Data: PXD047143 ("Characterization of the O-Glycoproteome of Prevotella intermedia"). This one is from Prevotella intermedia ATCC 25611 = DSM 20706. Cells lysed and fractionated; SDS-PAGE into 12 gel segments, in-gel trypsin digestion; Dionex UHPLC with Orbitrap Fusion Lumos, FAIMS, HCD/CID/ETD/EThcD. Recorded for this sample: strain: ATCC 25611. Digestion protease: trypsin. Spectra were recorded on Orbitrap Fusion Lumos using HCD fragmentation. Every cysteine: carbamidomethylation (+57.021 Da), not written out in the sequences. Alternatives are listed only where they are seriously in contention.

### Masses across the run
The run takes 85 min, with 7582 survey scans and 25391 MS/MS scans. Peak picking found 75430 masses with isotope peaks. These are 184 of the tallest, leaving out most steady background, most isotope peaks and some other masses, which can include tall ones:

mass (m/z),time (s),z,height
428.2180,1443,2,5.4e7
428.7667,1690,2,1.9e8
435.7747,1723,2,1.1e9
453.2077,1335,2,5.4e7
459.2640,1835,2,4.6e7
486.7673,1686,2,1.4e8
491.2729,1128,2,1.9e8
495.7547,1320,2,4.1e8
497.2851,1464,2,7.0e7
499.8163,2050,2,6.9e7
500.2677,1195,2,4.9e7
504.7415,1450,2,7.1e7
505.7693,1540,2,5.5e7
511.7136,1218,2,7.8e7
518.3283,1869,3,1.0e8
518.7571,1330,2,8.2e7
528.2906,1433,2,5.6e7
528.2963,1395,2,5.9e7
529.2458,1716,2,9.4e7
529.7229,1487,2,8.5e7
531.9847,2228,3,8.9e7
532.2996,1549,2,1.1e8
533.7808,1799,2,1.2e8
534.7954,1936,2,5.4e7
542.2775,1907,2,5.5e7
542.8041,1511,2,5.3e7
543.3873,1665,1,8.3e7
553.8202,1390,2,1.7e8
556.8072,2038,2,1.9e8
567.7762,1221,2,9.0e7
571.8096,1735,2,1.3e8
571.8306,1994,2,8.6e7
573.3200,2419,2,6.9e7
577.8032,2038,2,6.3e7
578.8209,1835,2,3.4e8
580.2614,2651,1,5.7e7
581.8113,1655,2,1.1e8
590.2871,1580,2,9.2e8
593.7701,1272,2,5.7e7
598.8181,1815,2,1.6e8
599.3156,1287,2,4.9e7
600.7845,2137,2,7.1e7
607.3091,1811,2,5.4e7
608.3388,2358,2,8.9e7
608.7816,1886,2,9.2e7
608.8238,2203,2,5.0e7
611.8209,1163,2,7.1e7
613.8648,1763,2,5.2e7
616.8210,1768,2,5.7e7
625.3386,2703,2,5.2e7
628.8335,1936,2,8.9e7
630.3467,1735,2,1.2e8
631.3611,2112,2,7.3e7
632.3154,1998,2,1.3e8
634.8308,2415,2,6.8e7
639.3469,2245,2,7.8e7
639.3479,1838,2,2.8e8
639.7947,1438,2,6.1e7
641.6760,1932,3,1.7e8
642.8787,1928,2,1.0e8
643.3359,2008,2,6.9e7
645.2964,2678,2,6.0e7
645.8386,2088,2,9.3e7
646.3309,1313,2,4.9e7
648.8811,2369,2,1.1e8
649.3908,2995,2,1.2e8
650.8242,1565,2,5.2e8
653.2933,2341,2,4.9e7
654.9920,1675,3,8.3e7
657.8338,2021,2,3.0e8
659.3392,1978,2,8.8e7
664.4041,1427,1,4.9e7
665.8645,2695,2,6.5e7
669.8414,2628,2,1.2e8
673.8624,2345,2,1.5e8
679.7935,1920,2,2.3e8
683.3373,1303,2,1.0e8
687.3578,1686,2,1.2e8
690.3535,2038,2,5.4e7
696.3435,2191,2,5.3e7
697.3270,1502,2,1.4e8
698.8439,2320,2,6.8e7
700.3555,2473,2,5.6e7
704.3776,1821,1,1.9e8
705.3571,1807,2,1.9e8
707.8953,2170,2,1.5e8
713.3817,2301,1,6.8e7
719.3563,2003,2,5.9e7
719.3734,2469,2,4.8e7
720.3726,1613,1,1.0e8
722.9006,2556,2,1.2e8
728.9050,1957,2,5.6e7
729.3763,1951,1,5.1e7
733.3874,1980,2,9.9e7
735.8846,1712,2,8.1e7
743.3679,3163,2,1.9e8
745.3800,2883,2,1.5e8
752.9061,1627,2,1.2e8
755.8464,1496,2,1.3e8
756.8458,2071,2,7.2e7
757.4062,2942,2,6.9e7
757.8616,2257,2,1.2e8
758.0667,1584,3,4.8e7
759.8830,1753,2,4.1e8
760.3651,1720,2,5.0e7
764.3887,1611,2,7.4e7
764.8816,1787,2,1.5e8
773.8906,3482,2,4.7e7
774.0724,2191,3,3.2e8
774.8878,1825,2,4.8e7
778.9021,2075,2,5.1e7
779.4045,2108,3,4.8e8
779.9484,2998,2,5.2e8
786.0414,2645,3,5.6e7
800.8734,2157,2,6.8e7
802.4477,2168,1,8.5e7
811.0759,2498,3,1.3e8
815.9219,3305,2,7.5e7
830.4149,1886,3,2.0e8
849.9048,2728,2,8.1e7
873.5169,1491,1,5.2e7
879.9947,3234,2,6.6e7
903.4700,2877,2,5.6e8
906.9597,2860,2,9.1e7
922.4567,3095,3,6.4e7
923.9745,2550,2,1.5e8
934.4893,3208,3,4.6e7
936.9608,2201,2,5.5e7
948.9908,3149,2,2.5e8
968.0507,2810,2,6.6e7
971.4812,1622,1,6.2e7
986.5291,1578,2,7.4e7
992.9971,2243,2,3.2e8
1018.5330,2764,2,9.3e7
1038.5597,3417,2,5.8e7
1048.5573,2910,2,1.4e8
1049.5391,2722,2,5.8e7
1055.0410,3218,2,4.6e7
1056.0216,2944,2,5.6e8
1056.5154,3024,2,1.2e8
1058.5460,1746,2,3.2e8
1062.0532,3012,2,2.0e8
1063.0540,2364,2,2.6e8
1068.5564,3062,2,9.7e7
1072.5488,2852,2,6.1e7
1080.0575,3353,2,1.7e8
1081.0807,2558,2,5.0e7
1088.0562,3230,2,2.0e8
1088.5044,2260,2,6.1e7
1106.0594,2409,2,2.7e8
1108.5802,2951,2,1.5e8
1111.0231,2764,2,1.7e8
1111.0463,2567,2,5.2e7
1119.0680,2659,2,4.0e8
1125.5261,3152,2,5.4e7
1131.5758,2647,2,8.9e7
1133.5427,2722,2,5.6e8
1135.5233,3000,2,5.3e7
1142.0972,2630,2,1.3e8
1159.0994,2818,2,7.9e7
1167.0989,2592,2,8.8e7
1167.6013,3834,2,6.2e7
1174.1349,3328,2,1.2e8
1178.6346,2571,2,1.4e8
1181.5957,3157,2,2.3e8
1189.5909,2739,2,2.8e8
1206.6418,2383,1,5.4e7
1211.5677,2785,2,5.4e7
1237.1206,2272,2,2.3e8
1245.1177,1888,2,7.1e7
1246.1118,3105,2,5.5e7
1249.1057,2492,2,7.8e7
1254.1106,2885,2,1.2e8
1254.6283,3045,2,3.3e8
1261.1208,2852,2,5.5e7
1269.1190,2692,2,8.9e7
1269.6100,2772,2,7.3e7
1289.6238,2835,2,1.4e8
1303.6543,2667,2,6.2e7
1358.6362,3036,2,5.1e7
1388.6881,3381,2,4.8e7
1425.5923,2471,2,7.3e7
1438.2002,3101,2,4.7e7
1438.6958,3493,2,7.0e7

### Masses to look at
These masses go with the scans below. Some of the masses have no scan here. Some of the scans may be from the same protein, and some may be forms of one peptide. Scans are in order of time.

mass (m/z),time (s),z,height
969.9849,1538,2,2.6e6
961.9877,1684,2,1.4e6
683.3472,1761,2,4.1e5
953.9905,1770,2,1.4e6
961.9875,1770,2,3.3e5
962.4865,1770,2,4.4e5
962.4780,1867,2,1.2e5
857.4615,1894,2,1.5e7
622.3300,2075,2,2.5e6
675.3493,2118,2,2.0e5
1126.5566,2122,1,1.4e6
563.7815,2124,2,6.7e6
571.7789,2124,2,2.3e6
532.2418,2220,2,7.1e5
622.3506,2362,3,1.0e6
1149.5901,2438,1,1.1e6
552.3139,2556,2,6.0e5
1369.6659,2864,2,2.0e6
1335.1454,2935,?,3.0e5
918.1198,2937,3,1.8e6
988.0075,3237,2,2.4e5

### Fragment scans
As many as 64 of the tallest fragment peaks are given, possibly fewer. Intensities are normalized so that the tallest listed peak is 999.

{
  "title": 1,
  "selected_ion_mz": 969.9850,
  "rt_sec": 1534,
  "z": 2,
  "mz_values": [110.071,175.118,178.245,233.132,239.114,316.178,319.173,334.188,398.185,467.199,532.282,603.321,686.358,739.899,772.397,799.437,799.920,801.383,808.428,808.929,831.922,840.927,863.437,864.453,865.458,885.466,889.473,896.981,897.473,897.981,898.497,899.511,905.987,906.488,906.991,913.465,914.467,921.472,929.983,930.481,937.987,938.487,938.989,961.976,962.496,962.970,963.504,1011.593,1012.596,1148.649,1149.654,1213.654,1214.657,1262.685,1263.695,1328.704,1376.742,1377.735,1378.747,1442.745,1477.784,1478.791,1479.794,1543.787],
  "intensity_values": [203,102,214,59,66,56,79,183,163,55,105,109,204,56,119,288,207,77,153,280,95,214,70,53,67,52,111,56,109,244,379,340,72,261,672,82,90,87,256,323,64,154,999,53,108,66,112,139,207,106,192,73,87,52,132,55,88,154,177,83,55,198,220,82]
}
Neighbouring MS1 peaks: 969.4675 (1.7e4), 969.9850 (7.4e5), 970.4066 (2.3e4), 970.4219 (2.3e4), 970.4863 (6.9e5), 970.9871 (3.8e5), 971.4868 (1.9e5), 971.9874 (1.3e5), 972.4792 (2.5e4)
Proposed peptide: M[+15.9949]IHTNNHLVIM[+15.9949]AGGVGSR - 90%
Ions assigned:
ion	m/z
imm(H)	110.071
y1	175.118
a2	233.132
y3	319.173
b3-CH4SO	334.188
b3	398.185
y6	532.282
y7	603.321
y8-CH4SO	686.358
y9-CH4SO	799.437
y9	863.437
b8-CH4SO	913.465
b8-CH4SO M+1	914.467
parent-CH4SO++	937.987
y10	962.496
y10 M+1	963.504
y11-CH4SO	1011.593
y12-CH4SO	1148.649
y13-CH4SO	1262.685
y14-CH4SO	1376.742
y15-CH4SO	1477.784

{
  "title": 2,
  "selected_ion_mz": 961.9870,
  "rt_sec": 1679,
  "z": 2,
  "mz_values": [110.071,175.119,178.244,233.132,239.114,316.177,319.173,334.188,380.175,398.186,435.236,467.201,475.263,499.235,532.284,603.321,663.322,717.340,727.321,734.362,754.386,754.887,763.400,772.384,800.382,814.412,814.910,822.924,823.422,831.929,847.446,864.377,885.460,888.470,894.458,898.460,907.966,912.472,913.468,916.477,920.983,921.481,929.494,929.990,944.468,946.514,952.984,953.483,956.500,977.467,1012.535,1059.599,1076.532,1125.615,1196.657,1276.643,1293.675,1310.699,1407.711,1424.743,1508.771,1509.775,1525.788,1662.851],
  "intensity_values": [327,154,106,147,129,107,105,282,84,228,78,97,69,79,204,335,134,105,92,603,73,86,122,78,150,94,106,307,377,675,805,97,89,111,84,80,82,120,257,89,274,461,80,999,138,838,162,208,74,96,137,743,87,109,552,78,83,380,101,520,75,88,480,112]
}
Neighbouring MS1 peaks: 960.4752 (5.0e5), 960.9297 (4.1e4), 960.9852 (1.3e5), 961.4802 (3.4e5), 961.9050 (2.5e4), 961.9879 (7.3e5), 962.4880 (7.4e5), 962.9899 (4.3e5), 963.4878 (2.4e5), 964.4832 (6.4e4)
Compared with scan 1, the neutral mass is about 16.00 Da lighter. Recurring here: scan 1's b3, y1, y3, y6 and y7. Moved by the same mass: scan 1's y9 to 847.446, y10 to 946.514.
Proposed peptide: M[+15.9949]IHTNNHLVIMAGGVGSR - 99%
Ions assigned:
ion	m/z
imm(H)	110.071
y1	175.119
a2	233.132
internal HT	239.114
y3	319.173
b3-CH4SO	334.188
b3-H2O	380.175
b3	398.186
b4-CH4SO	435.236
internal HTNN	467.201
y5	475.263
b4	499.235
y6	532.284
y7	603.321
b6-CH4SO	663.322
y8-NH3	717.340
b6	727.321
y8	734.362
y15-NH3++	754.887
y15++	763.400
b7-CH4SO	800.382
y16-H2O++	822.924
y16-NH3++	823.422
y16++	831.929
y9	847.446
b7	864.377
y17++	888.470
b8-CH4SO	913.468
y10-NH3	929.494
parent-CH4SO++	929.990
y10	946.514
parent-H2O++	952.984
parent-NH3++	953.483
b8	977.467
b9-CH4SO	1012.535
y11	1059.599
b9	1076.532
b10-CH4SO	1125.615
y12	1196.657
y13-NH3	1293.675
y13	1310.699
y14-NH3	1407.711
y14	1424.743
y15-NH3	1508.771
y15-NH3 M+1	1509.775
y15	1525.788
y16	1662.851

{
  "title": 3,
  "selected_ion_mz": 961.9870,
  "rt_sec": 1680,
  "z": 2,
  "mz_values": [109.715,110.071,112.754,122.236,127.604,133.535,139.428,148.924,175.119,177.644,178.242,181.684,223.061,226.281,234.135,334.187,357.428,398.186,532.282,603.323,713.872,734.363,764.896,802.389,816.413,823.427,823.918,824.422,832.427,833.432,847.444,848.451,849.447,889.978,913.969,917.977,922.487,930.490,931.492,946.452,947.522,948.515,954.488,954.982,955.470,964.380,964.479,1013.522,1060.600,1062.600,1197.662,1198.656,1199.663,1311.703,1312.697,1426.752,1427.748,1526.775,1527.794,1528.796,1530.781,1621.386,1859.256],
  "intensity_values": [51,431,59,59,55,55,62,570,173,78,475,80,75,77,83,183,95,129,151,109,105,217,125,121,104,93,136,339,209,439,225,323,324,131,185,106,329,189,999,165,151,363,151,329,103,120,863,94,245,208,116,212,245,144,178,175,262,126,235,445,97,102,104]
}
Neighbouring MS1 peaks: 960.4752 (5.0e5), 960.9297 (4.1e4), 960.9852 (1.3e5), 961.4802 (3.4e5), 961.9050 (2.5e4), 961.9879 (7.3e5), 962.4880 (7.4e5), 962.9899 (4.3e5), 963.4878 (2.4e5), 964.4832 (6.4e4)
The same precursor as scan 2 and at about the same time. Shared peaks include that scan's b3, y1, y6, y7, y8 and y9.
Proposed peptide: M[+15.9949]IHTNNHLVIMAGGVGSR - 90%
Ions assigned:
ion	m/z
imm(H)	110.071
y1	175.119
b3-CH4SO	334.187
b3	398.186
y6	532.282
y7	603.323
y8	734.363
y9	847.444

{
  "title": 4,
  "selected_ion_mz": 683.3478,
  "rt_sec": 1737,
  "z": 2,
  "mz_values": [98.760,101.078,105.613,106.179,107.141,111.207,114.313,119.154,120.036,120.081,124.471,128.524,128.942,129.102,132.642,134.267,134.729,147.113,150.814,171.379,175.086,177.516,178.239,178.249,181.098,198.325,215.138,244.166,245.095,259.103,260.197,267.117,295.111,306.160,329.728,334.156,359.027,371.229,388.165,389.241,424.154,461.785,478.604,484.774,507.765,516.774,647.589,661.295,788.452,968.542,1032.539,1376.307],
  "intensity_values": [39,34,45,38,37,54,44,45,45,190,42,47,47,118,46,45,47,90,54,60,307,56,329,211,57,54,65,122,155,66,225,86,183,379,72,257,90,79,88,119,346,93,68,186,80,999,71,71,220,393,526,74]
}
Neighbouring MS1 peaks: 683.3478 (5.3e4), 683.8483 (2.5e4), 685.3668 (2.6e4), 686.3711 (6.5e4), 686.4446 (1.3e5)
Proposed peptide: FWPM[+15.9949]STIDKPK - 90%
Ions assigned:
ion	m/z
imm(F)	120.081
y1-H2O	129.102
y1	147.113
y2	244.166
a2	306.160
b2	334.156
y9-CH4SO++	484.774
y9-H2O++	507.765
y9++	516.774
y7	788.452
y9-CH4SO	968.542
y9	1032.539

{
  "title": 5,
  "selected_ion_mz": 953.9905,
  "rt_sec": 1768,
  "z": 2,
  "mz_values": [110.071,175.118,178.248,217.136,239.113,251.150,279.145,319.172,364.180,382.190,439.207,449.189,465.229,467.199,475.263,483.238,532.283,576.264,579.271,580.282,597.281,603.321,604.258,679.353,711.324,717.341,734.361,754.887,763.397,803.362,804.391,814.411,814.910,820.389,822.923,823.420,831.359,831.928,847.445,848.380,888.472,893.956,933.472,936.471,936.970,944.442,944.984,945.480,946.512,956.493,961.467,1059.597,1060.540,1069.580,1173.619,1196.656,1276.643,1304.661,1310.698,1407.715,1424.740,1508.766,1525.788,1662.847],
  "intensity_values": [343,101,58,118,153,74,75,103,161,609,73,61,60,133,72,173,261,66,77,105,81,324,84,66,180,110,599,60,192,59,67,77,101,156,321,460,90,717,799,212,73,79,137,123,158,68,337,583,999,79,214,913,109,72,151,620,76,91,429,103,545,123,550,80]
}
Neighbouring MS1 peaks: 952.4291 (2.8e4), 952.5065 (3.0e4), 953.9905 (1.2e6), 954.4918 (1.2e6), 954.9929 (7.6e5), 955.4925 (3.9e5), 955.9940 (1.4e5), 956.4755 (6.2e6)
Against scan 2, this peptide measures about 15.99 Da lighter. Shared peaks include that scan's y12, y13, y14, y15, y15++, y16, y16++ and y17++. Moved by the same mass: that scan's b3 to 382.190, b4 to 483.238, b6 to 711.324, b7 to 848.380, b8 to 961.467.
Proposed peptide: MIHTNNHLVIMAGGVGSR - 99%
Ions assigned:
ion	m/z
imm(H)	110.071
y1	175.118
a2	217.136
internal HT	239.113
internal IH	251.150
y3	319.172
b3-H2O	364.180
b3	382.190
b4-H2O	465.229
internal HTNN	467.199
y5	475.263
b4	483.238
y6	532.283
b5-H2O	579.271
b5	597.281
y7	603.321
b12-H2O++	679.353
b6	711.324
y8-NH3	717.341
y8	734.361
y15-NH3++	754.887
y15++	763.397
b16-H2O++	814.411
b16-NH3++	814.910
a7	820.389
y16-H2O++	822.923
b16++	823.420
b7-NH3	831.359
y16++	831.928
y9	847.445
b7	848.380
y17++	888.472
a8	933.472
b8-NH3	944.442
parent-H2O++	944.984
parent-NH3++	945.480
y10	946.512
b8	961.467
y11	1059.597
b9	1060.540
b10	1173.619
y12	1196.656
b11	1304.661
y13	1310.698
y14-NH3	1407.715
y14	1424.740
y15-NH3	1508.766
y15	1525.788
y16	1662.847

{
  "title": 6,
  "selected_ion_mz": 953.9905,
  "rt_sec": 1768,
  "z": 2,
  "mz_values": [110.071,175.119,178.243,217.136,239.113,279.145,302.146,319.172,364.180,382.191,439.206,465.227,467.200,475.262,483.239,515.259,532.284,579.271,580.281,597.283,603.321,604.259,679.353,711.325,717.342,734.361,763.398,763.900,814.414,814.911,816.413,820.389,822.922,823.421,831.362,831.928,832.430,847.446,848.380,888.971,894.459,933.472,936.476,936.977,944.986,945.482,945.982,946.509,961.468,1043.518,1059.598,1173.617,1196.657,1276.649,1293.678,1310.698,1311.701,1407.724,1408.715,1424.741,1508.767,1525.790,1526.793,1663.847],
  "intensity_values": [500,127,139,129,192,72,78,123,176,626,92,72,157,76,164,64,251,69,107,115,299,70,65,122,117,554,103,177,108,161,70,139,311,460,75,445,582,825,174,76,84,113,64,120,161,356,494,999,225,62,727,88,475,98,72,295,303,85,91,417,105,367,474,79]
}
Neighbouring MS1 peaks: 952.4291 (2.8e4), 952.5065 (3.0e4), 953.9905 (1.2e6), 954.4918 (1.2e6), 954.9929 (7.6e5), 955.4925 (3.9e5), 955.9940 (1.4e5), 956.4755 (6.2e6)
The same precursor as scan 5 and at about the same time. The peaks in common include scan 5's y10, y11, y12, y13, y14, y15, y15++ and y16++.
Proposed peptide: MIHTNNHLVIMAGGVGSR - 99%
Ions assigned:
ion	m/z
imm(H)	110.071
y1	175.119
a2	217.136
internal HT	239.113
y3-NH3	302.146
y3	319.172
b3-H2O	364.180
b3	382.191
b4-H2O	465.227
internal HTNN	467.200
y5	475.262
b4	483.239
y6-NH3	515.259
y6	532.284
b5-H2O	579.271
b5	597.283
y7	603.321
b12-H2O++	679.353
b6	711.325
y8	734.361
y15++	763.398
y15++ M+1	763.900
b16-H2O++	814.414
b16-NH3++	814.911
a7	820.389
y16-H2O++	822.922
b16++	823.421
b7-NH3	831.362
y16++	831.928
y16++ M+1	832.430
y9	847.446
b7	848.380
a8	933.472
parent-H2O++	944.986
parent-NH3++	945.482
parent-NH3++ M+1	945.982
y10	946.509
b8	961.468
b9-NH3	1043.518
y11	1059.598
b10	1173.617
y12	1196.657
y13-NH3	1293.678
y13	1310.698
y13 M+1	1311.701
y14-NH3	1407.724
y14	1424.741
y15-NH3	1508.767
y15	1525.790
y15 M+1	1526.793

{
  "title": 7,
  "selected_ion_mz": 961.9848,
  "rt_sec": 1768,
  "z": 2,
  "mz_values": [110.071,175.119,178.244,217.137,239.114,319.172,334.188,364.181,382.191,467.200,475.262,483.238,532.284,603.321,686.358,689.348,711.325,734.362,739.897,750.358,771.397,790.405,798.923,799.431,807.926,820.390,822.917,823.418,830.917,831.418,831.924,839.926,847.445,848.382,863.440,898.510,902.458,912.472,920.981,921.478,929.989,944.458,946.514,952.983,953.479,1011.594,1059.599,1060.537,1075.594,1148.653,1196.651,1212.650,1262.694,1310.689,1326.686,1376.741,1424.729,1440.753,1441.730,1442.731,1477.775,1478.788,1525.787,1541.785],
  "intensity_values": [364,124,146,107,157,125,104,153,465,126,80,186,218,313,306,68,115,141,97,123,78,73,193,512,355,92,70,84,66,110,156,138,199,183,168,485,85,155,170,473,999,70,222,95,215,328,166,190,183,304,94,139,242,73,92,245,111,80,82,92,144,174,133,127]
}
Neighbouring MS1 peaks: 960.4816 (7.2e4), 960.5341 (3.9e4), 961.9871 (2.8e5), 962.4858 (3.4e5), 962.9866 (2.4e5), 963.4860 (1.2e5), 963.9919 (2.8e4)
Same precursor as scan 2. A modification may sit on another residue here, which would move the fragments between the two sites. Recurring here: that scan's y1, y3, y5, y6 and y7.
Proposed peptide: MIHTNNHLVIM[+15.9949]AGGVGSR - 99%
Ions assigned:
ion	m/z
imm(H)	110.071
y1	175.119
a2	217.137
y3	319.172
b3-H2O	364.181
b3	382.191
internal HTNN	467.200
y5	475.262
b4	483.238
y6	532.284
y7	603.321
y8-CH4SO	686.358
b6	711.325
y8	750.358
y15++	771.397
y16-CH4SO++	807.926
a7	820.390
y16-H2O++	830.917
b16++	831.418
b16++ M+1	831.924
y16++	839.926
b7	848.382
y9	863.440
y10-CH4SO	898.510
parent-CH4SO++	929.989
parent-H2O++	952.983
parent-NH3++	953.479
y11-CH4SO	1011.594
b9	1060.537
y11	1075.594
y12-CH4SO	1148.653
y12	1212.650
y13-CH4SO	1262.694
y13	1326.686
y14-CH4SO	1376.741
b14-CH4SO	1441.730
b14-CH4SO M+1	1442.731
y15	1541.785

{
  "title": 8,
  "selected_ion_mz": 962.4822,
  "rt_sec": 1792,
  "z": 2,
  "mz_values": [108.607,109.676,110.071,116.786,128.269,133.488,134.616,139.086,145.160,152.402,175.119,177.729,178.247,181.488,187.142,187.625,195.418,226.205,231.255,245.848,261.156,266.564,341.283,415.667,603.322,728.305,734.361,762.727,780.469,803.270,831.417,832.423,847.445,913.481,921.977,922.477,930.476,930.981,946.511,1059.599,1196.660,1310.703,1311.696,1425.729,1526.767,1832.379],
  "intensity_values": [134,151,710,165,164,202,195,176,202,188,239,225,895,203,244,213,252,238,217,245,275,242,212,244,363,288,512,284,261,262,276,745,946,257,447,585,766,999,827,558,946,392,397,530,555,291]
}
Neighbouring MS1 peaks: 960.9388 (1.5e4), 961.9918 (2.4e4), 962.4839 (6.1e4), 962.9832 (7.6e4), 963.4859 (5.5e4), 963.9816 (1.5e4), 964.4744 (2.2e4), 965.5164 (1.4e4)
Relative to scan 2, the neutral mass is about 0.99 Da heavier. Shared peaks include scan 2's y1, y7, y8, y9, y10, y11, y12 and y13. Moved by the same mass, divided by the ion's charge: scan 2's b6 to 728.305, y14 to 1425.729, y15 to 1526.767, y16++ to 832.423.
Proposed peptide: M[+15.9949]IHTN[+0.9840]NHLVIMAGGVGSR - 60%; or M[+15.9949]IHTNN[+0.9840]HLVIMAGGVGSR - 35%
Too few site-determining ions to place the modification firmly.
Ions assigned (top candidate):
ion	m/z
imm(H)	110.071
y1	175.119
y7	603.322
b6	728.305
y8	734.361
y16++	832.423
y9	847.445
parent-CH4SO++	930.476
parent-CH4SO++ M+1	930.981
y10	946.511
y11	1059.599
y12	1196.660
y13	1310.703
y13 M+1	1311.696
y14	1425.729
y15	1526.767

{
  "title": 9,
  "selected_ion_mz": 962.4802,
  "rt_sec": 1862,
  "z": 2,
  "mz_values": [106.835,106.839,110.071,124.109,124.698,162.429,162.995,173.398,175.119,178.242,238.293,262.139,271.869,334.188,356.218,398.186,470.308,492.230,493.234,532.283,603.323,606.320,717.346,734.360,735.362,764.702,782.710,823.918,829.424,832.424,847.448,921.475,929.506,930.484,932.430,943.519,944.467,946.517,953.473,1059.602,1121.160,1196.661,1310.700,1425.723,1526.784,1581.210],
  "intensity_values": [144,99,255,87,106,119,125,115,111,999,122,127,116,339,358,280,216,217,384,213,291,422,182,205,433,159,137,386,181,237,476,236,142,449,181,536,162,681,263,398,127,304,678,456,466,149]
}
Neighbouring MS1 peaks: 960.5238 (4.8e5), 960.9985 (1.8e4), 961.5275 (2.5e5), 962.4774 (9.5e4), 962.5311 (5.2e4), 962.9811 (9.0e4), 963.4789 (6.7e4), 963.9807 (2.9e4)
Compared with scan 2, this peptide measures about 0.99 Da heavier. Shared peaks include scan 2's y6, y7, y8, y9, y10, y11, y12 and y13. Shifted by that mass, divided by the ion's charge: that scan's y14 to 1425.723, y15 to 1526.784, y16++ to 832.424.
Proposed peptide: M[+15.9949]IHTN[+0.9840]NHLVIMAGGVGSR - 90%; or M[+15.9949]IHTNN[+0.9840]HLVIMAGGVGSR - 10%
Too few site-determining ions to place the modification firmly.
Ions assigned (top candidate):
ion	m/z
imm(H)	110.071
y1	175.119
b3-CH4SO	334.188
b3	398.186
y6	532.283
y7	603.323
y8	734.360
y16-NH3++	823.918
y16++	832.424
y9	847.448
parent-CH4SO++	930.484
y10	946.517
parent-H2O++	953.473
y11	1059.602
y12	1196.661
y13	1310.700
y14	1425.723
y15	1526.784

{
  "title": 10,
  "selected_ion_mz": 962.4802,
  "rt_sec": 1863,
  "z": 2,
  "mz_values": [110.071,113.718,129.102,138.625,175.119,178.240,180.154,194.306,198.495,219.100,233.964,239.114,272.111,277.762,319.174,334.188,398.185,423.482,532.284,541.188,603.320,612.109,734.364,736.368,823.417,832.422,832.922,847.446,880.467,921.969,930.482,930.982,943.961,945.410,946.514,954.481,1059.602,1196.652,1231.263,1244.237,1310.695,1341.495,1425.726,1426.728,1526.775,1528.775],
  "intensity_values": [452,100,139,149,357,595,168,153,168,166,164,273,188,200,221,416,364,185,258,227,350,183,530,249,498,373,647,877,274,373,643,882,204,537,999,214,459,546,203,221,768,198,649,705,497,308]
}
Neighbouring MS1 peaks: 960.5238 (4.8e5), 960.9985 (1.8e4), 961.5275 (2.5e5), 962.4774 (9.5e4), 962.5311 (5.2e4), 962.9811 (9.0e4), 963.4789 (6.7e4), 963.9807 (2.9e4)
Same precursor as scan 9 and at about the same time. The peaks in common include that scan's y9, y10, y11, y12, y13, y14, y15 and y16++.
Proposed peptide: M[+15.9949]IHTN[+0.9840]NHLVIMAGGVGSR - 75%; or M[+15.9949]IHTNN[+0.9840]HLVIMAGGVGSR - 20%
Too few site-determining ions to place the modification firmly.
Ions assigned (top candidate):
ion	m/z
imm(H)	110.071
y1	175.119
internal HT	239.114
y3	319.174
b3-CH4SO	334.188
b3	398.185
y6	532.284
y7	603.320
y8	734.364
y16-H2O++	823.417
y16++	832.422
y16++ M+1	832.922
y9	847.446
parent-CH4SO++	930.482
parent-CH4SO++ M+1	930.982
y10	946.514
y11	1059.602
y12	1196.652
y13	1310.695
y14	1425.726
y14 M+1	1426.728
y15	1526.775

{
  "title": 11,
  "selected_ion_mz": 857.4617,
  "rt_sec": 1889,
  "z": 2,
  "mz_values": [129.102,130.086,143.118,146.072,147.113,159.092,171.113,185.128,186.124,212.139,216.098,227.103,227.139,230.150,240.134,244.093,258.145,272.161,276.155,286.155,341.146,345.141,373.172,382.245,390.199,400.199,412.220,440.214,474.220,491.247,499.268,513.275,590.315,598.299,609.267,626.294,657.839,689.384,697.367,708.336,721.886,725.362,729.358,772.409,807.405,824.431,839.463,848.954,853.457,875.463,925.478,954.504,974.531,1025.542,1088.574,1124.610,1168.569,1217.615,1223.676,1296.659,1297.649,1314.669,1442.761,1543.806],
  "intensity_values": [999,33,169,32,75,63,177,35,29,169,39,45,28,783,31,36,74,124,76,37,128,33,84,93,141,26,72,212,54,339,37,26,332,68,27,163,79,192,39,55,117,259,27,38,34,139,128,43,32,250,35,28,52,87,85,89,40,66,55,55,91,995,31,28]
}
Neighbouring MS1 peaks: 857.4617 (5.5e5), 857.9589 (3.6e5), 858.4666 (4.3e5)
Proposed peptide: GITKPENVWVVTNEK - 99%
Ions assigned:
ion	m/z
y1-H2O	129.102
y1-NH3	130.086
a2	143.118
y1	147.113
imm(W)	159.092
b2	171.113
internal TK-H2O	212.139
internal TN	216.098
internal PE	227.103
internal TK	230.150
internal EN	244.093
y2-H2O	258.145
b3	272.161
y2	276.155
internal VW	286.155
internal PEN	341.146
internal TNE	345.141
y3-NH3	373.172
b4-H2O	382.245
y3	390.199
internal NVW	400.199
internal PENV	440.214
y4-NH3	474.220
y4	491.247
internal NVWV	499.268
b9++	513.275
y5	590.315
internal PENVW	626.294
y11++	657.839
y6	689.384
y12++	721.886
internal PENVWV	725.362
y13++	772.409
b8	839.463
parent-NH3++	848.954
y7	875.463
y8	974.531
b9	1025.542
y9	1088.574
b10	1124.610
y10	1217.615
b11	1223.676
y11-H2O	1296.659
y11-NH3	1297.649
y11	1314.669
y12	1442.761
y13	1543.806

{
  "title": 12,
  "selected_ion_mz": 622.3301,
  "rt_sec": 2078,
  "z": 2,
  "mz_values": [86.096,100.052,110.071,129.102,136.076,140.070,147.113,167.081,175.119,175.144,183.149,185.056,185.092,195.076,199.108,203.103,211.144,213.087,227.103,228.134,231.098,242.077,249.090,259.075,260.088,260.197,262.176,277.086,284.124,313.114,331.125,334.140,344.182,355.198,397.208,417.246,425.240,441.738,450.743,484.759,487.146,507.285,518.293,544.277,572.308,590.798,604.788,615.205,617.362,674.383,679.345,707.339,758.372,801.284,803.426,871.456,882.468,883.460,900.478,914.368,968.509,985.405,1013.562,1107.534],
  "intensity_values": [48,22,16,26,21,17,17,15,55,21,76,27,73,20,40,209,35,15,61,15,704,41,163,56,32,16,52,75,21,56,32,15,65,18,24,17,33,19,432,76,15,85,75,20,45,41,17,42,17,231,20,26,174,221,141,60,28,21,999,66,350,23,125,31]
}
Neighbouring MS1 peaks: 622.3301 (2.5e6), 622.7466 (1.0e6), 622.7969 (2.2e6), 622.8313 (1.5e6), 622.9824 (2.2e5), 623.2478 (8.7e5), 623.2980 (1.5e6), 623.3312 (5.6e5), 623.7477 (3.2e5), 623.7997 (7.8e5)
Proposed peptide: TELPEGVTLER - 99%
Ions assigned:
ion	m/z
imm(L/I)	86.096
y1	175.119
internal LP-CO	183.149
internal PE-CO	199.108
a2	203.103
internal LP	211.144
b2-H2O	213.087
internal PE	227.103
b2	231.098
internal PEG	284.124
b3	344.182
internal LPEG	397.208
y3	417.246
y8-H2O++	441.738
y8++	450.743
y9++	507.285
y4	518.293
y5	617.362
y6	674.383
y7	803.426
y8-H2O	882.468
y8-NH3	883.460
y8	900.478
y9	1013.562

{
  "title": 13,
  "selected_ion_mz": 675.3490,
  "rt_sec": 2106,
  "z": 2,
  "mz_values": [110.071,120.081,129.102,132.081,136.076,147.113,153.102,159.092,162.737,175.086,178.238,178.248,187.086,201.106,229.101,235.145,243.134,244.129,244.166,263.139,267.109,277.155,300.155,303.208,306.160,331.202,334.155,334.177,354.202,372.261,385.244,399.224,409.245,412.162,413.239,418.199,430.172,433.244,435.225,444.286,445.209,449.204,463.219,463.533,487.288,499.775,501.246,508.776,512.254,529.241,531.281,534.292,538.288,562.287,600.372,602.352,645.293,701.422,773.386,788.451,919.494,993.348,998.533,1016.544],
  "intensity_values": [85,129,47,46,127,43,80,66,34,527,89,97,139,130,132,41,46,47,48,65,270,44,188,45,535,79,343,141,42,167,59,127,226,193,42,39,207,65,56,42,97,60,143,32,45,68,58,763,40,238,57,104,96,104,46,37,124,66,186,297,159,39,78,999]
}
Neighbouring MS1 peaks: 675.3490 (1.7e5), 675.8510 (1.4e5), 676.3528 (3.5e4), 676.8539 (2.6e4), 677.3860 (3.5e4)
Compared with scan 4, this peptide measures about 16.00 Da lighter. Recurring here: that scan's b2, y1, y2 and y7. Shifted by that mass, divided by the ion's charge: that scan's y9 to 1016.544, y9++ to 508.776.
Proposed peptide: FWPMSTIDKPK - 99%
Ions assigned:
ion	m/z
imm(F)	120.081
y1-H2O	129.102
y1	147.113
imm(W)	159.092
internal PM-CO	201.106
internal PM	229.101
internal DK	244.129
y2	244.166
a2	306.160
b2	334.155
y3	372.261
y4	487.288
y9-H2O++	499.775
y9++	508.776
y5	600.372
internal PMSTID	645.293
y6	701.422
y7	788.451
y8	919.494
y9-H2O	998.533
y9	1016.544

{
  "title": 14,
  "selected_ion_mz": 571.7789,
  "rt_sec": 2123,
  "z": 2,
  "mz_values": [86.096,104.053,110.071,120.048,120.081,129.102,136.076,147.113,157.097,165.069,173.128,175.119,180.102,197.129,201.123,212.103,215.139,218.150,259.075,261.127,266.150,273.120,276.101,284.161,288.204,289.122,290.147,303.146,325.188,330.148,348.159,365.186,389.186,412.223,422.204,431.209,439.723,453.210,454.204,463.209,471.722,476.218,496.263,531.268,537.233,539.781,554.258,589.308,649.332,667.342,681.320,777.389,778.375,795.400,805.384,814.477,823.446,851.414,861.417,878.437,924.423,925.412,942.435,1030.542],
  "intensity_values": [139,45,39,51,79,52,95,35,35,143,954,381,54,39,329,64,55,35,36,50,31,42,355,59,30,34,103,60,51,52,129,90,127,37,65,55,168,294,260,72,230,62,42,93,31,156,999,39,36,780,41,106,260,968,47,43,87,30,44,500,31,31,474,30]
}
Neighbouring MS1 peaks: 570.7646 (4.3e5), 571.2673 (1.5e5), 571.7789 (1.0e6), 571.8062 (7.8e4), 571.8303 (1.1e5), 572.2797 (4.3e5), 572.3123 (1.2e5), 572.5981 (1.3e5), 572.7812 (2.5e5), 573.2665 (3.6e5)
Proposed peptide: SLM[+15.9949]QLTYDR - 99%
Ions assigned:
ion	m/z
imm(L/I)	86.096
imm(M)	104.053
imm(Y)	136.076
a2	173.128
y1	175.119
internal LT-H2O	197.129
b2	201.123
internal LT	215.139
internal LM[+15.9949]	261.127
y2-NH3	273.120
internal M[+15.9949]Q	276.101
b3-CH4SO	284.161
y2	290.147
b3-H2O	330.148
b3	348.159
internal LM[+15.9949]Q	389.186
b4-CH4SO	412.223
y7-CH4SO++	439.723
y3	453.210
y7-NH3++	463.209
y7++	471.722
b4	476.218
y4-NH3	537.233
parent-CH4SO++	539.781
y4	554.258
b5	589.308
y5-H2O	649.332
y5	667.342
y6-H2O	777.389
y6-NH3	778.375
y6	795.400
y7-CH4SO	878.437
y7-H2O	924.423
y7-NH3	925.412
y7	942.435

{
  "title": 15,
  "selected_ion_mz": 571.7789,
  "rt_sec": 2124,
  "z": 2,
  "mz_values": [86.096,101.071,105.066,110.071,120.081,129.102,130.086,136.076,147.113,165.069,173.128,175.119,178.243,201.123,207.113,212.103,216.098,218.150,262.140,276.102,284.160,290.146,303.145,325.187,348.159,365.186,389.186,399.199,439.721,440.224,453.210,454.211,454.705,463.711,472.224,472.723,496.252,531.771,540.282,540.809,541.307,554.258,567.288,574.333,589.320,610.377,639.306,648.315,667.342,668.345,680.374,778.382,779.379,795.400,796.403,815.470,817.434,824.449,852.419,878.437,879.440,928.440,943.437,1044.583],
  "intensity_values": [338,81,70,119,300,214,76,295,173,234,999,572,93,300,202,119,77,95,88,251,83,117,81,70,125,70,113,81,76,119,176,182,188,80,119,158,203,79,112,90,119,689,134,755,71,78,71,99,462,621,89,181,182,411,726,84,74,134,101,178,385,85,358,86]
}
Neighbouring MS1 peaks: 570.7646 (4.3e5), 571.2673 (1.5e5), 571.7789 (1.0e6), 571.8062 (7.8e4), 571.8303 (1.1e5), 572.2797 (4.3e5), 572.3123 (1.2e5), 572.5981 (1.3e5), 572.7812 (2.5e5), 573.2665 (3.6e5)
The same precursor as scan 14 and at about the same time. Shared peaks include scan 14's b2, b3, y1, y2, y3, y4, y5 and y6.
Proposed peptide: SLM[+15.9949]QLTYDR - 99%
Ions assigned:
ion	m/z
imm(L/I)	86.096
imm(Q)	101.071
imm(Y)	136.076
a2	173.128
y1	175.119
b2	201.123
b3-CH4SO	284.160
y2	290.146
b3	348.159
internal LM[+15.9949]Q	389.186
y3	453.210
y4	554.258
y5	667.342
y6	795.400
y7-CH4SO	878.437

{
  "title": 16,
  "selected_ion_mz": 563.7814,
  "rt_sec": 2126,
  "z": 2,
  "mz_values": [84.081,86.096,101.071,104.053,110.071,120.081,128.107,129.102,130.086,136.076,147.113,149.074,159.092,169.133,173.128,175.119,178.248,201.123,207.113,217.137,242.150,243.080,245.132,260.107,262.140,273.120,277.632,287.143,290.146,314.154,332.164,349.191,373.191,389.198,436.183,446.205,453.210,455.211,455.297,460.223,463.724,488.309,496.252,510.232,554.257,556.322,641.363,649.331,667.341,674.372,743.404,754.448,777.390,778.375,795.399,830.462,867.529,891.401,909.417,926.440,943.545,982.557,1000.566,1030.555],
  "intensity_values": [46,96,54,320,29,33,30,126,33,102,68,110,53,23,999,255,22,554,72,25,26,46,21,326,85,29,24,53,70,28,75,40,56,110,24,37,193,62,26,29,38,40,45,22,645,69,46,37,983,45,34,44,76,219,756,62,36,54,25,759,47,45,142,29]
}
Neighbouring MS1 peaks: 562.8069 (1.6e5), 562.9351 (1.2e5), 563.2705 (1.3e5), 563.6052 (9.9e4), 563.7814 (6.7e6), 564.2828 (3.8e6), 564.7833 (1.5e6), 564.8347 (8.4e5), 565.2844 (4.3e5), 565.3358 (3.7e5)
Compared with scan 14, this peptide measures about 16.00 Da lighter. Recurring here: scan 14's b2, y1, y2, y3, y4, y5 and y6. Shifted by that mass, divided by the ion's charge: that scan's b3 to 332.164, b4 to 460.223, y7 to 926.440, y7++ to 463.724.
Proposed peptide: SLMQLTYDR - 99%
Ions assigned:
ion	m/z
imm(L/I)	86.096
imm(Q)	101.071
imm(M)	104.053
imm(Y)	136.076
a2	173.128
y1	175.119
b2	201.123
internal LM-CO	217.137
internal QL	242.150
internal LM	245.132
internal MQ	260.107
y2-NH3	273.120
y4++	277.632
y2	290.146
b3-H2O	314.154
b3	332.164
internal LMQ	373.191
y6-H2O++	389.198
y3-NH3	436.183
y3	453.210
y7-NH3++	455.211
b4	460.223
y7++	463.724
y4	554.257
y5-H2O	649.331
y5	667.341
y6-H2O	777.390
y6-NH3	778.375
y6	795.399
y7-NH3	909.417
y7	926.440

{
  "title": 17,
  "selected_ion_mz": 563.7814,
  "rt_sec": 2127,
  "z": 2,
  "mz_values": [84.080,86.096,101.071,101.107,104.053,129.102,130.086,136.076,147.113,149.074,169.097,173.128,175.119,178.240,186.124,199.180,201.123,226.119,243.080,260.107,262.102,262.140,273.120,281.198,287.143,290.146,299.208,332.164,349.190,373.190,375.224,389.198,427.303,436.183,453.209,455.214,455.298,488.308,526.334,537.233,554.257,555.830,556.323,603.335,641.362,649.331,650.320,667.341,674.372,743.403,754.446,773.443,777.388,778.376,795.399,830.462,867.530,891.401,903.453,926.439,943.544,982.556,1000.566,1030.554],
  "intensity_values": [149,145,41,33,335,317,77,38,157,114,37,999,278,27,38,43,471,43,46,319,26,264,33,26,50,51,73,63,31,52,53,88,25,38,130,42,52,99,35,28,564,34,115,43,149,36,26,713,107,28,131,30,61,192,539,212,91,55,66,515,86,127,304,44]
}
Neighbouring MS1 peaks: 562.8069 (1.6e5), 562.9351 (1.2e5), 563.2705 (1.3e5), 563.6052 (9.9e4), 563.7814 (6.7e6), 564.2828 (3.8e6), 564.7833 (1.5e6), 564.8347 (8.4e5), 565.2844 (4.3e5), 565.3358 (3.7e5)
Same precursor as scan 16 and at about the same time. Shared peaks include that scan's b3, y1, y2, y3, y4, y5, y6 and y7.
Proposed peptide: SLMQLTYDR - 99%
Ions assigned:
ion	m/z
imm(L/I)	86.096
imm(Q)	101.071
imm(M)	104.053
imm(Y)	136.076
a2	173.128
y1	175.119
b2	201.123
internal MQ	260.107
y2-NH3	273.120
y2	290.146
b3	332.164
internal LMQ	373.190
y6-H2O++	389.198
y3-NH3	436.183
y3	453.209
y7-NH3++	455.214
y4-NH3	537.233
y4	554.257
y5-H2O	649.331
y5-NH3	650.320
y5	667.341
y6-H2O	777.388
y6-NH3	778.376
y6	795.399
y7	926.439

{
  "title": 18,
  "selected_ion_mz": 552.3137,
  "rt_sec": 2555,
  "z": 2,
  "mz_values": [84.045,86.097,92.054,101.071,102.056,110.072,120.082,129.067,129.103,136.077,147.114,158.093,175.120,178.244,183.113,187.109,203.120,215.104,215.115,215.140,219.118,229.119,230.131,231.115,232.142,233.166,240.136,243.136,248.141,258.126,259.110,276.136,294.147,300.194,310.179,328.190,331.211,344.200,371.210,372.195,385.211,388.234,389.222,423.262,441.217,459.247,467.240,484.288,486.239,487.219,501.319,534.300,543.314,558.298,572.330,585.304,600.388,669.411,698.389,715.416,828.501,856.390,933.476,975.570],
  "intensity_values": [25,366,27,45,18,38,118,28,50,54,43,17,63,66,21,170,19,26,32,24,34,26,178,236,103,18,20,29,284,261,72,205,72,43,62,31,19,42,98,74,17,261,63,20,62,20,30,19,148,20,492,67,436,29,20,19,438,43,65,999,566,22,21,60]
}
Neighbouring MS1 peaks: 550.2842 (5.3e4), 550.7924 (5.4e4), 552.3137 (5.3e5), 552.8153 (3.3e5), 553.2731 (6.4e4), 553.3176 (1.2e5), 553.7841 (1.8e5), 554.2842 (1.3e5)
Proposed peptide: QFIDVLGVGR - 99%
Ions assigned:
ion	m/z
imm(Q-NH3)	84.045
imm(L/I)	86.097
a1	101.071
imm(F)	120.082
y1-NH3	158.093
y1	175.120
internal DV-CO	187.109
internal DV	215.104
y2-NH3	215.115
internal ID	229.119
y2	232.142
a2	248.141
b2-H2O	258.126
b2-NH3	259.110
b2	276.136
internal IDV	328.190
y3	331.211
b3-H2O	371.210
b3-NH3	372.195
internal DVLG	385.211
y4	388.234
b3	389.222
y5-NH3	484.288
b4-H2O	486.239
b4-NH3	487.219
y5	501.319
parent-H2O++	543.314
b5-H2O	585.304
y6	600.388
b6-H2O	698.389
y7	715.416
y8	828.501
y9	975.570

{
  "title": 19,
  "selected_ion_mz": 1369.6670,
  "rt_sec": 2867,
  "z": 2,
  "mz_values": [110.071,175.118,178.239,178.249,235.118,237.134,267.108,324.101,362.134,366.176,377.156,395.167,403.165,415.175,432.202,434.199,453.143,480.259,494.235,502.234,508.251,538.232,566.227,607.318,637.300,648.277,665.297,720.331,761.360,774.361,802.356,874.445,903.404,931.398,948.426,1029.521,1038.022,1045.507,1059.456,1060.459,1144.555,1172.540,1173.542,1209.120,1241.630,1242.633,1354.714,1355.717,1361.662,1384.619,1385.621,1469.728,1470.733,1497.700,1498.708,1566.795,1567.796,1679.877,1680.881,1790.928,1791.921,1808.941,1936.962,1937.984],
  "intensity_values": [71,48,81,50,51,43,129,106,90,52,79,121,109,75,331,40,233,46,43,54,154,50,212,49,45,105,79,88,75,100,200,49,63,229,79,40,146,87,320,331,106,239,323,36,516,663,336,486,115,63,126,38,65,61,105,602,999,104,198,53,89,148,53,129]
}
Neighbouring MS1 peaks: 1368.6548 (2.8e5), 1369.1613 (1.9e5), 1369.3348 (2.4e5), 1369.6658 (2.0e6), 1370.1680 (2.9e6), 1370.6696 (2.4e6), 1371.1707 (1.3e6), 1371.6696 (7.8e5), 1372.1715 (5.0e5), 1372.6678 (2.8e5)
Proposed peptide: YCELVHEQLPDIPVGNILSEPCR - 99%
Ions assigned:
ion	m/z
imm(H)	110.071
y1	175.118
internal VH	237.134
internal HE	267.108
b2	324.101
internal VHE	366.176
internal HEQ-H2O	377.156
internal HEQ	395.167
internal CEL	403.165
y3-NH3	415.175
y3	432.202
b3	453.143
internal VHEQ	494.235
internal CELV	502.234
internal HEQL	508.251
a4	538.232
b4	566.227
a5	637.300
y5	648.277
b5	665.297
y6	761.360
a6	774.361
b6	802.356
y7	874.445
a7	903.404
b7	931.398
y9	1045.507
b8	1059.456
b8 M+1	1060.459
b9	1172.540
b9 M+1	1173.542
y11	1241.630
y11 M+1	1242.633
y12	1354.714
y12 M+1	1355.717
b11	1384.619
y13	1469.728
y13 M+1	1470.733
b12	1497.700
b12 M+1	1498.708
y14	1566.795
y14 M+1	1567.796
y15	1679.877
y15 M+1	1680.881
y17	1936.962

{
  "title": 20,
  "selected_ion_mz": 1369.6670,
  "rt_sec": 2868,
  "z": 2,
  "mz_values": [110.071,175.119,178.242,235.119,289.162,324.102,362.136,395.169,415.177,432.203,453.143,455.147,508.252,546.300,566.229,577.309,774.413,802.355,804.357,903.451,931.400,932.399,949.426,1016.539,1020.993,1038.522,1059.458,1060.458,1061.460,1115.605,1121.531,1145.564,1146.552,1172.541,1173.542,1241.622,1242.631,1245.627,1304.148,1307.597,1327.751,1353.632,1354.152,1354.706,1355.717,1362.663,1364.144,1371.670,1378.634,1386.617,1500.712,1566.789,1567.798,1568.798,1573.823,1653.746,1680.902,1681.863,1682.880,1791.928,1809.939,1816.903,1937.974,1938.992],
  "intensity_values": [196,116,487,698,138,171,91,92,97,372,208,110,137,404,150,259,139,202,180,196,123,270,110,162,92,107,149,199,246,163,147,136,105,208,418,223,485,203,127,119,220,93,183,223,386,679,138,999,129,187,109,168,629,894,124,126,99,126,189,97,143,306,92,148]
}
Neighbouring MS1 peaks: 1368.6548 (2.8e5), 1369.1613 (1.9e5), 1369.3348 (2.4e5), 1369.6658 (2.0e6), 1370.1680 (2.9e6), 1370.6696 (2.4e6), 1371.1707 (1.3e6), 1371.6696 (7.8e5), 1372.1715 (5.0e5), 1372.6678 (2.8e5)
The same precursor as scan 19 and at about the same time. Shared peaks include scan 19's b7, b8, b9, y1, y3, y11, y12 and y14.
Proposed peptide: YCELVHEQLPDIPVGNILSEPCR - 99%
Ions assigned:
ion	m/z
imm(H)	110.071
y1	175.119
b2	324.102
y3-NH3	415.177
y3	432.203
b3	453.143
b4	566.229
b6	802.355
b7	931.400
b8	1059.458
b20-NH3++	1145.564
b9	1172.541
y11	1241.622
y12	1354.706
y14	1566.789

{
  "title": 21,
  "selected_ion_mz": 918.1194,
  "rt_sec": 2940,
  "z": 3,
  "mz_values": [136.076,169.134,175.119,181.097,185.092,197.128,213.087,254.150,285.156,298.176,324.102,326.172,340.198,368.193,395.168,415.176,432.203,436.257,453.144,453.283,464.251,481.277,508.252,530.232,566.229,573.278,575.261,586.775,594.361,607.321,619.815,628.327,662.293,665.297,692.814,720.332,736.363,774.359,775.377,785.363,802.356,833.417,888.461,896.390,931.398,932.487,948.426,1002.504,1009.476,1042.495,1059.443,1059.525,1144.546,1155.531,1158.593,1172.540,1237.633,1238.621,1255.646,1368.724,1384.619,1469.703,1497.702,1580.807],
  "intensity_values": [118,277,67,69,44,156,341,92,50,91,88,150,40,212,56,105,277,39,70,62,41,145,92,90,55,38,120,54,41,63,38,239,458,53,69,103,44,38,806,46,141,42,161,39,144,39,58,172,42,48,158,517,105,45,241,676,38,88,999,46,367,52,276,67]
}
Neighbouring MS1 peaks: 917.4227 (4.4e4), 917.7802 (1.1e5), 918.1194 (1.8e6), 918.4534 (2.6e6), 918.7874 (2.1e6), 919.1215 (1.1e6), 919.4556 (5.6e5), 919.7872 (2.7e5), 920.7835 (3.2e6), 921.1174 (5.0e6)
Proposed peptide: YCELVHEQLPDIPIGNILSEPCR - 99%
Ions assigned:
ion	m/z
imm(Y)	136.076
y1	175.119
internal PD-CO	185.092
internal PD	213.087
internal IGN	285.156
b2	324.102
internal LPD	326.172
internal HEQ	395.168
y3-NH3	415.176
y3	432.203
b3	453.144
internal HEQL	508.252
b8++	530.232
b4	566.229
b9++	586.775
y11-NH3++	619.815
y11++	628.327
b5	665.297
b11++	692.814
a6	774.359
b6	802.356
b7	931.398
a9	1144.546
y10	1158.593
b9	1172.540
y11-H2O	1237.633
y11-NH3	1238.621
y11	1255.646
y12	1368.724
b11	1384.619
a12	1469.703
b12	1497.702
y14	1580.807

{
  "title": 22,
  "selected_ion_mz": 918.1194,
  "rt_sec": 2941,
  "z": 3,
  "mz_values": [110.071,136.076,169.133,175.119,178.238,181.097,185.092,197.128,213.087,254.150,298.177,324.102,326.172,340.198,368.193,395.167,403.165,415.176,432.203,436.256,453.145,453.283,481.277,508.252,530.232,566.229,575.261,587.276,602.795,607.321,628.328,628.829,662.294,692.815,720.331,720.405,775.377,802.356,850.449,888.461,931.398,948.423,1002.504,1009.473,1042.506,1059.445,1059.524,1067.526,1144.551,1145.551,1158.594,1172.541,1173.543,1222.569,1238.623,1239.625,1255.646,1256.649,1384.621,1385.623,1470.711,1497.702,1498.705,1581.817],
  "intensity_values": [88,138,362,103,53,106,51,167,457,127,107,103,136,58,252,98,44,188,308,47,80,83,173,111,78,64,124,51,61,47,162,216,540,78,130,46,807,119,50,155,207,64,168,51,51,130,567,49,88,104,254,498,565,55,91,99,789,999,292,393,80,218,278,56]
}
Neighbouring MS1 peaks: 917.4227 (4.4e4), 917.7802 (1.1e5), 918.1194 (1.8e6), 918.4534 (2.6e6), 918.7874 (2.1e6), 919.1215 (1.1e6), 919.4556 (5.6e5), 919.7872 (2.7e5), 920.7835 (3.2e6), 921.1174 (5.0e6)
Same precursor as scan 21 and at about the same time. The peaks in common include that scan's b11, b11++, b12, y1, y3, y10, y11 and y11++.
Proposed peptide: YCELVHEQLPDIPIGNILSEPCR - 99%
Ions assigned:
ion	m/z
imm(H)	110.071
imm(Y)	136.076
y1	175.119
b2	324.102
internal LPD	326.172
internal HEQ	395.167
internal CEL	403.165
y3-NH3	415.176
y3	432.203
b3	453.145
internal HEQL	508.252
b8++	530.232
b4	566.229
y11++	628.328
y11++ M+1	628.829
b11++	692.815
b6	802.356
b7	931.398
a9	1144.551
a9 M+1	1145.551
y10	1158.594
b9	1172.541
b9 M+1	1173.543
y11-NH3	1238.623
y11-NH3 M+1	1239.625
y11	1255.646
y11 M+1	1256.649
b11	1384.621
b11 M+1	1385.623
b12	1497.702
b12 M+1	1498.705

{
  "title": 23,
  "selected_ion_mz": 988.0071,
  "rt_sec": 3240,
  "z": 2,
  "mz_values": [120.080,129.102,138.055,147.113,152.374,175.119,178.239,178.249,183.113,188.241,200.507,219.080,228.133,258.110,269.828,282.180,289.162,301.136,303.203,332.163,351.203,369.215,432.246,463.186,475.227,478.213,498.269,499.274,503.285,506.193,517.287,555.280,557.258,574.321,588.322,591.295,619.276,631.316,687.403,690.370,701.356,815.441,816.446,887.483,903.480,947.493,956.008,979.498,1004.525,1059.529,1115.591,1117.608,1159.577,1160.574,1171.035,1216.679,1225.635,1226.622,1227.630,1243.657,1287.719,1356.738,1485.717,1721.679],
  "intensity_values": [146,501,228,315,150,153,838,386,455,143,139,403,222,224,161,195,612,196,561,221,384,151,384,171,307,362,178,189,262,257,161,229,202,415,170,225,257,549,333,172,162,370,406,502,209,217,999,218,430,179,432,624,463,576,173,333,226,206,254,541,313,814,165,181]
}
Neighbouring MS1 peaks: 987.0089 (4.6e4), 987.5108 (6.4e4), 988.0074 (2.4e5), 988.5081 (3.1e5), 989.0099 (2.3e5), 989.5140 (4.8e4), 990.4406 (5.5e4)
Proposed peptide: no reliable match

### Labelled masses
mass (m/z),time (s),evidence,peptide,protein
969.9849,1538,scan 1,M[+15.9949]IHTNNHLVIM[+15.9949]AGGVGSR,mannose-1-phosphate guanylyltransferase (A0A2A6EKR0)
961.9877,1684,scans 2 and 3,M[+15.9949]IHTNNHLVIMAGGVGSR,mannose-1-phosphate guanylyltransferase (A0A2A6EKR0)
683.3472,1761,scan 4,FWPM[+15.9949]STIDKPK,mannose-1-phosphate guanylyltransferase (A0A2A6EKR0)
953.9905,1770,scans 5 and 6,MIHTNNHLVIMAGGVGSR,mannose-1-phosphate guanylyltransferase (A0A2A6EKR0)
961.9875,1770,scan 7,MIHTNNHLVIM[+15.9949]AGGVGSR,mannose-1-phosphate guanylyltransferase (A0A2A6EKR0)
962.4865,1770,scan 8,M[+15.9949]IHTN[+0.9840]NHLVIMAGGVGSR (site uncertain),mannose-1-phosphate guanylyltransferase (A0A2A6EKR0)
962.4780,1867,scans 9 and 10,M[+15.9949]IHTN[+0.9840]NHLVIMAGGVGSR (site uncertain),mannose-1-phosphate guanylyltransferase (A0A2A6EKR0)
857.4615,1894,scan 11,GITKPENVWVVTNEK,mannose-1-phosphate guanylyltransferase (A0A2A6EKR0)
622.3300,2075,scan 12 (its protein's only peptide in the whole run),TELPEGVTLER,Alanyl-tRNA synthetase domain protein (A0A0H5B1Y3) (rests on one peptide)
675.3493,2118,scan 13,FWPMSTIDKPK,mannose-1-phosphate guanylyltransferase (A0A2A6EKR0)
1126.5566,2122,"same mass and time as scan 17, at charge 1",SLMQLTYDR,mannose-1-phosphate guanylyltransferase (A0A2A6EKR0)
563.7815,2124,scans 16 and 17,SLMQLTYDR,mannose-1-phosphate guanylyltransferase (A0A2A6EKR0)
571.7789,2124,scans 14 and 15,SLM[+15.9949]QLTYDR,mannose-1-phosphate guanylyltransferase (A0A2A6EKR0)
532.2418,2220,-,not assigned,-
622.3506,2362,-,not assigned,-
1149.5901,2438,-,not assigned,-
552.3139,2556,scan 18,QFIDVLGVGR,mannose-1-phosphate guanylyltransferase (A0A2A6EKR0)
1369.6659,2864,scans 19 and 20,YCELVHEQLPDIPVGNILSEPCR,mannose-1-phosphate guanylyltransferase (A0A2A6EKR0)
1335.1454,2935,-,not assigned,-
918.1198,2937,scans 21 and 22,YCELVHEQLPDIPIGNILSEPCR,a variant or close relative of mannose-1-phosphate guanylyltransferase (A0A2A6EKR0)
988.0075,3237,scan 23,not assigned,-

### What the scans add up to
- Scans 1, 2, 3, 4, 5, 6, 7, 8, 9, 10, 11, 13, 14, 15, 16, 17, 18, 19, 20, 21 and 22: 7 peptides of mannose-1-phosphate guanylyltransferase (CTM46_07040, A0A2A6EKR0) or of its close relatives.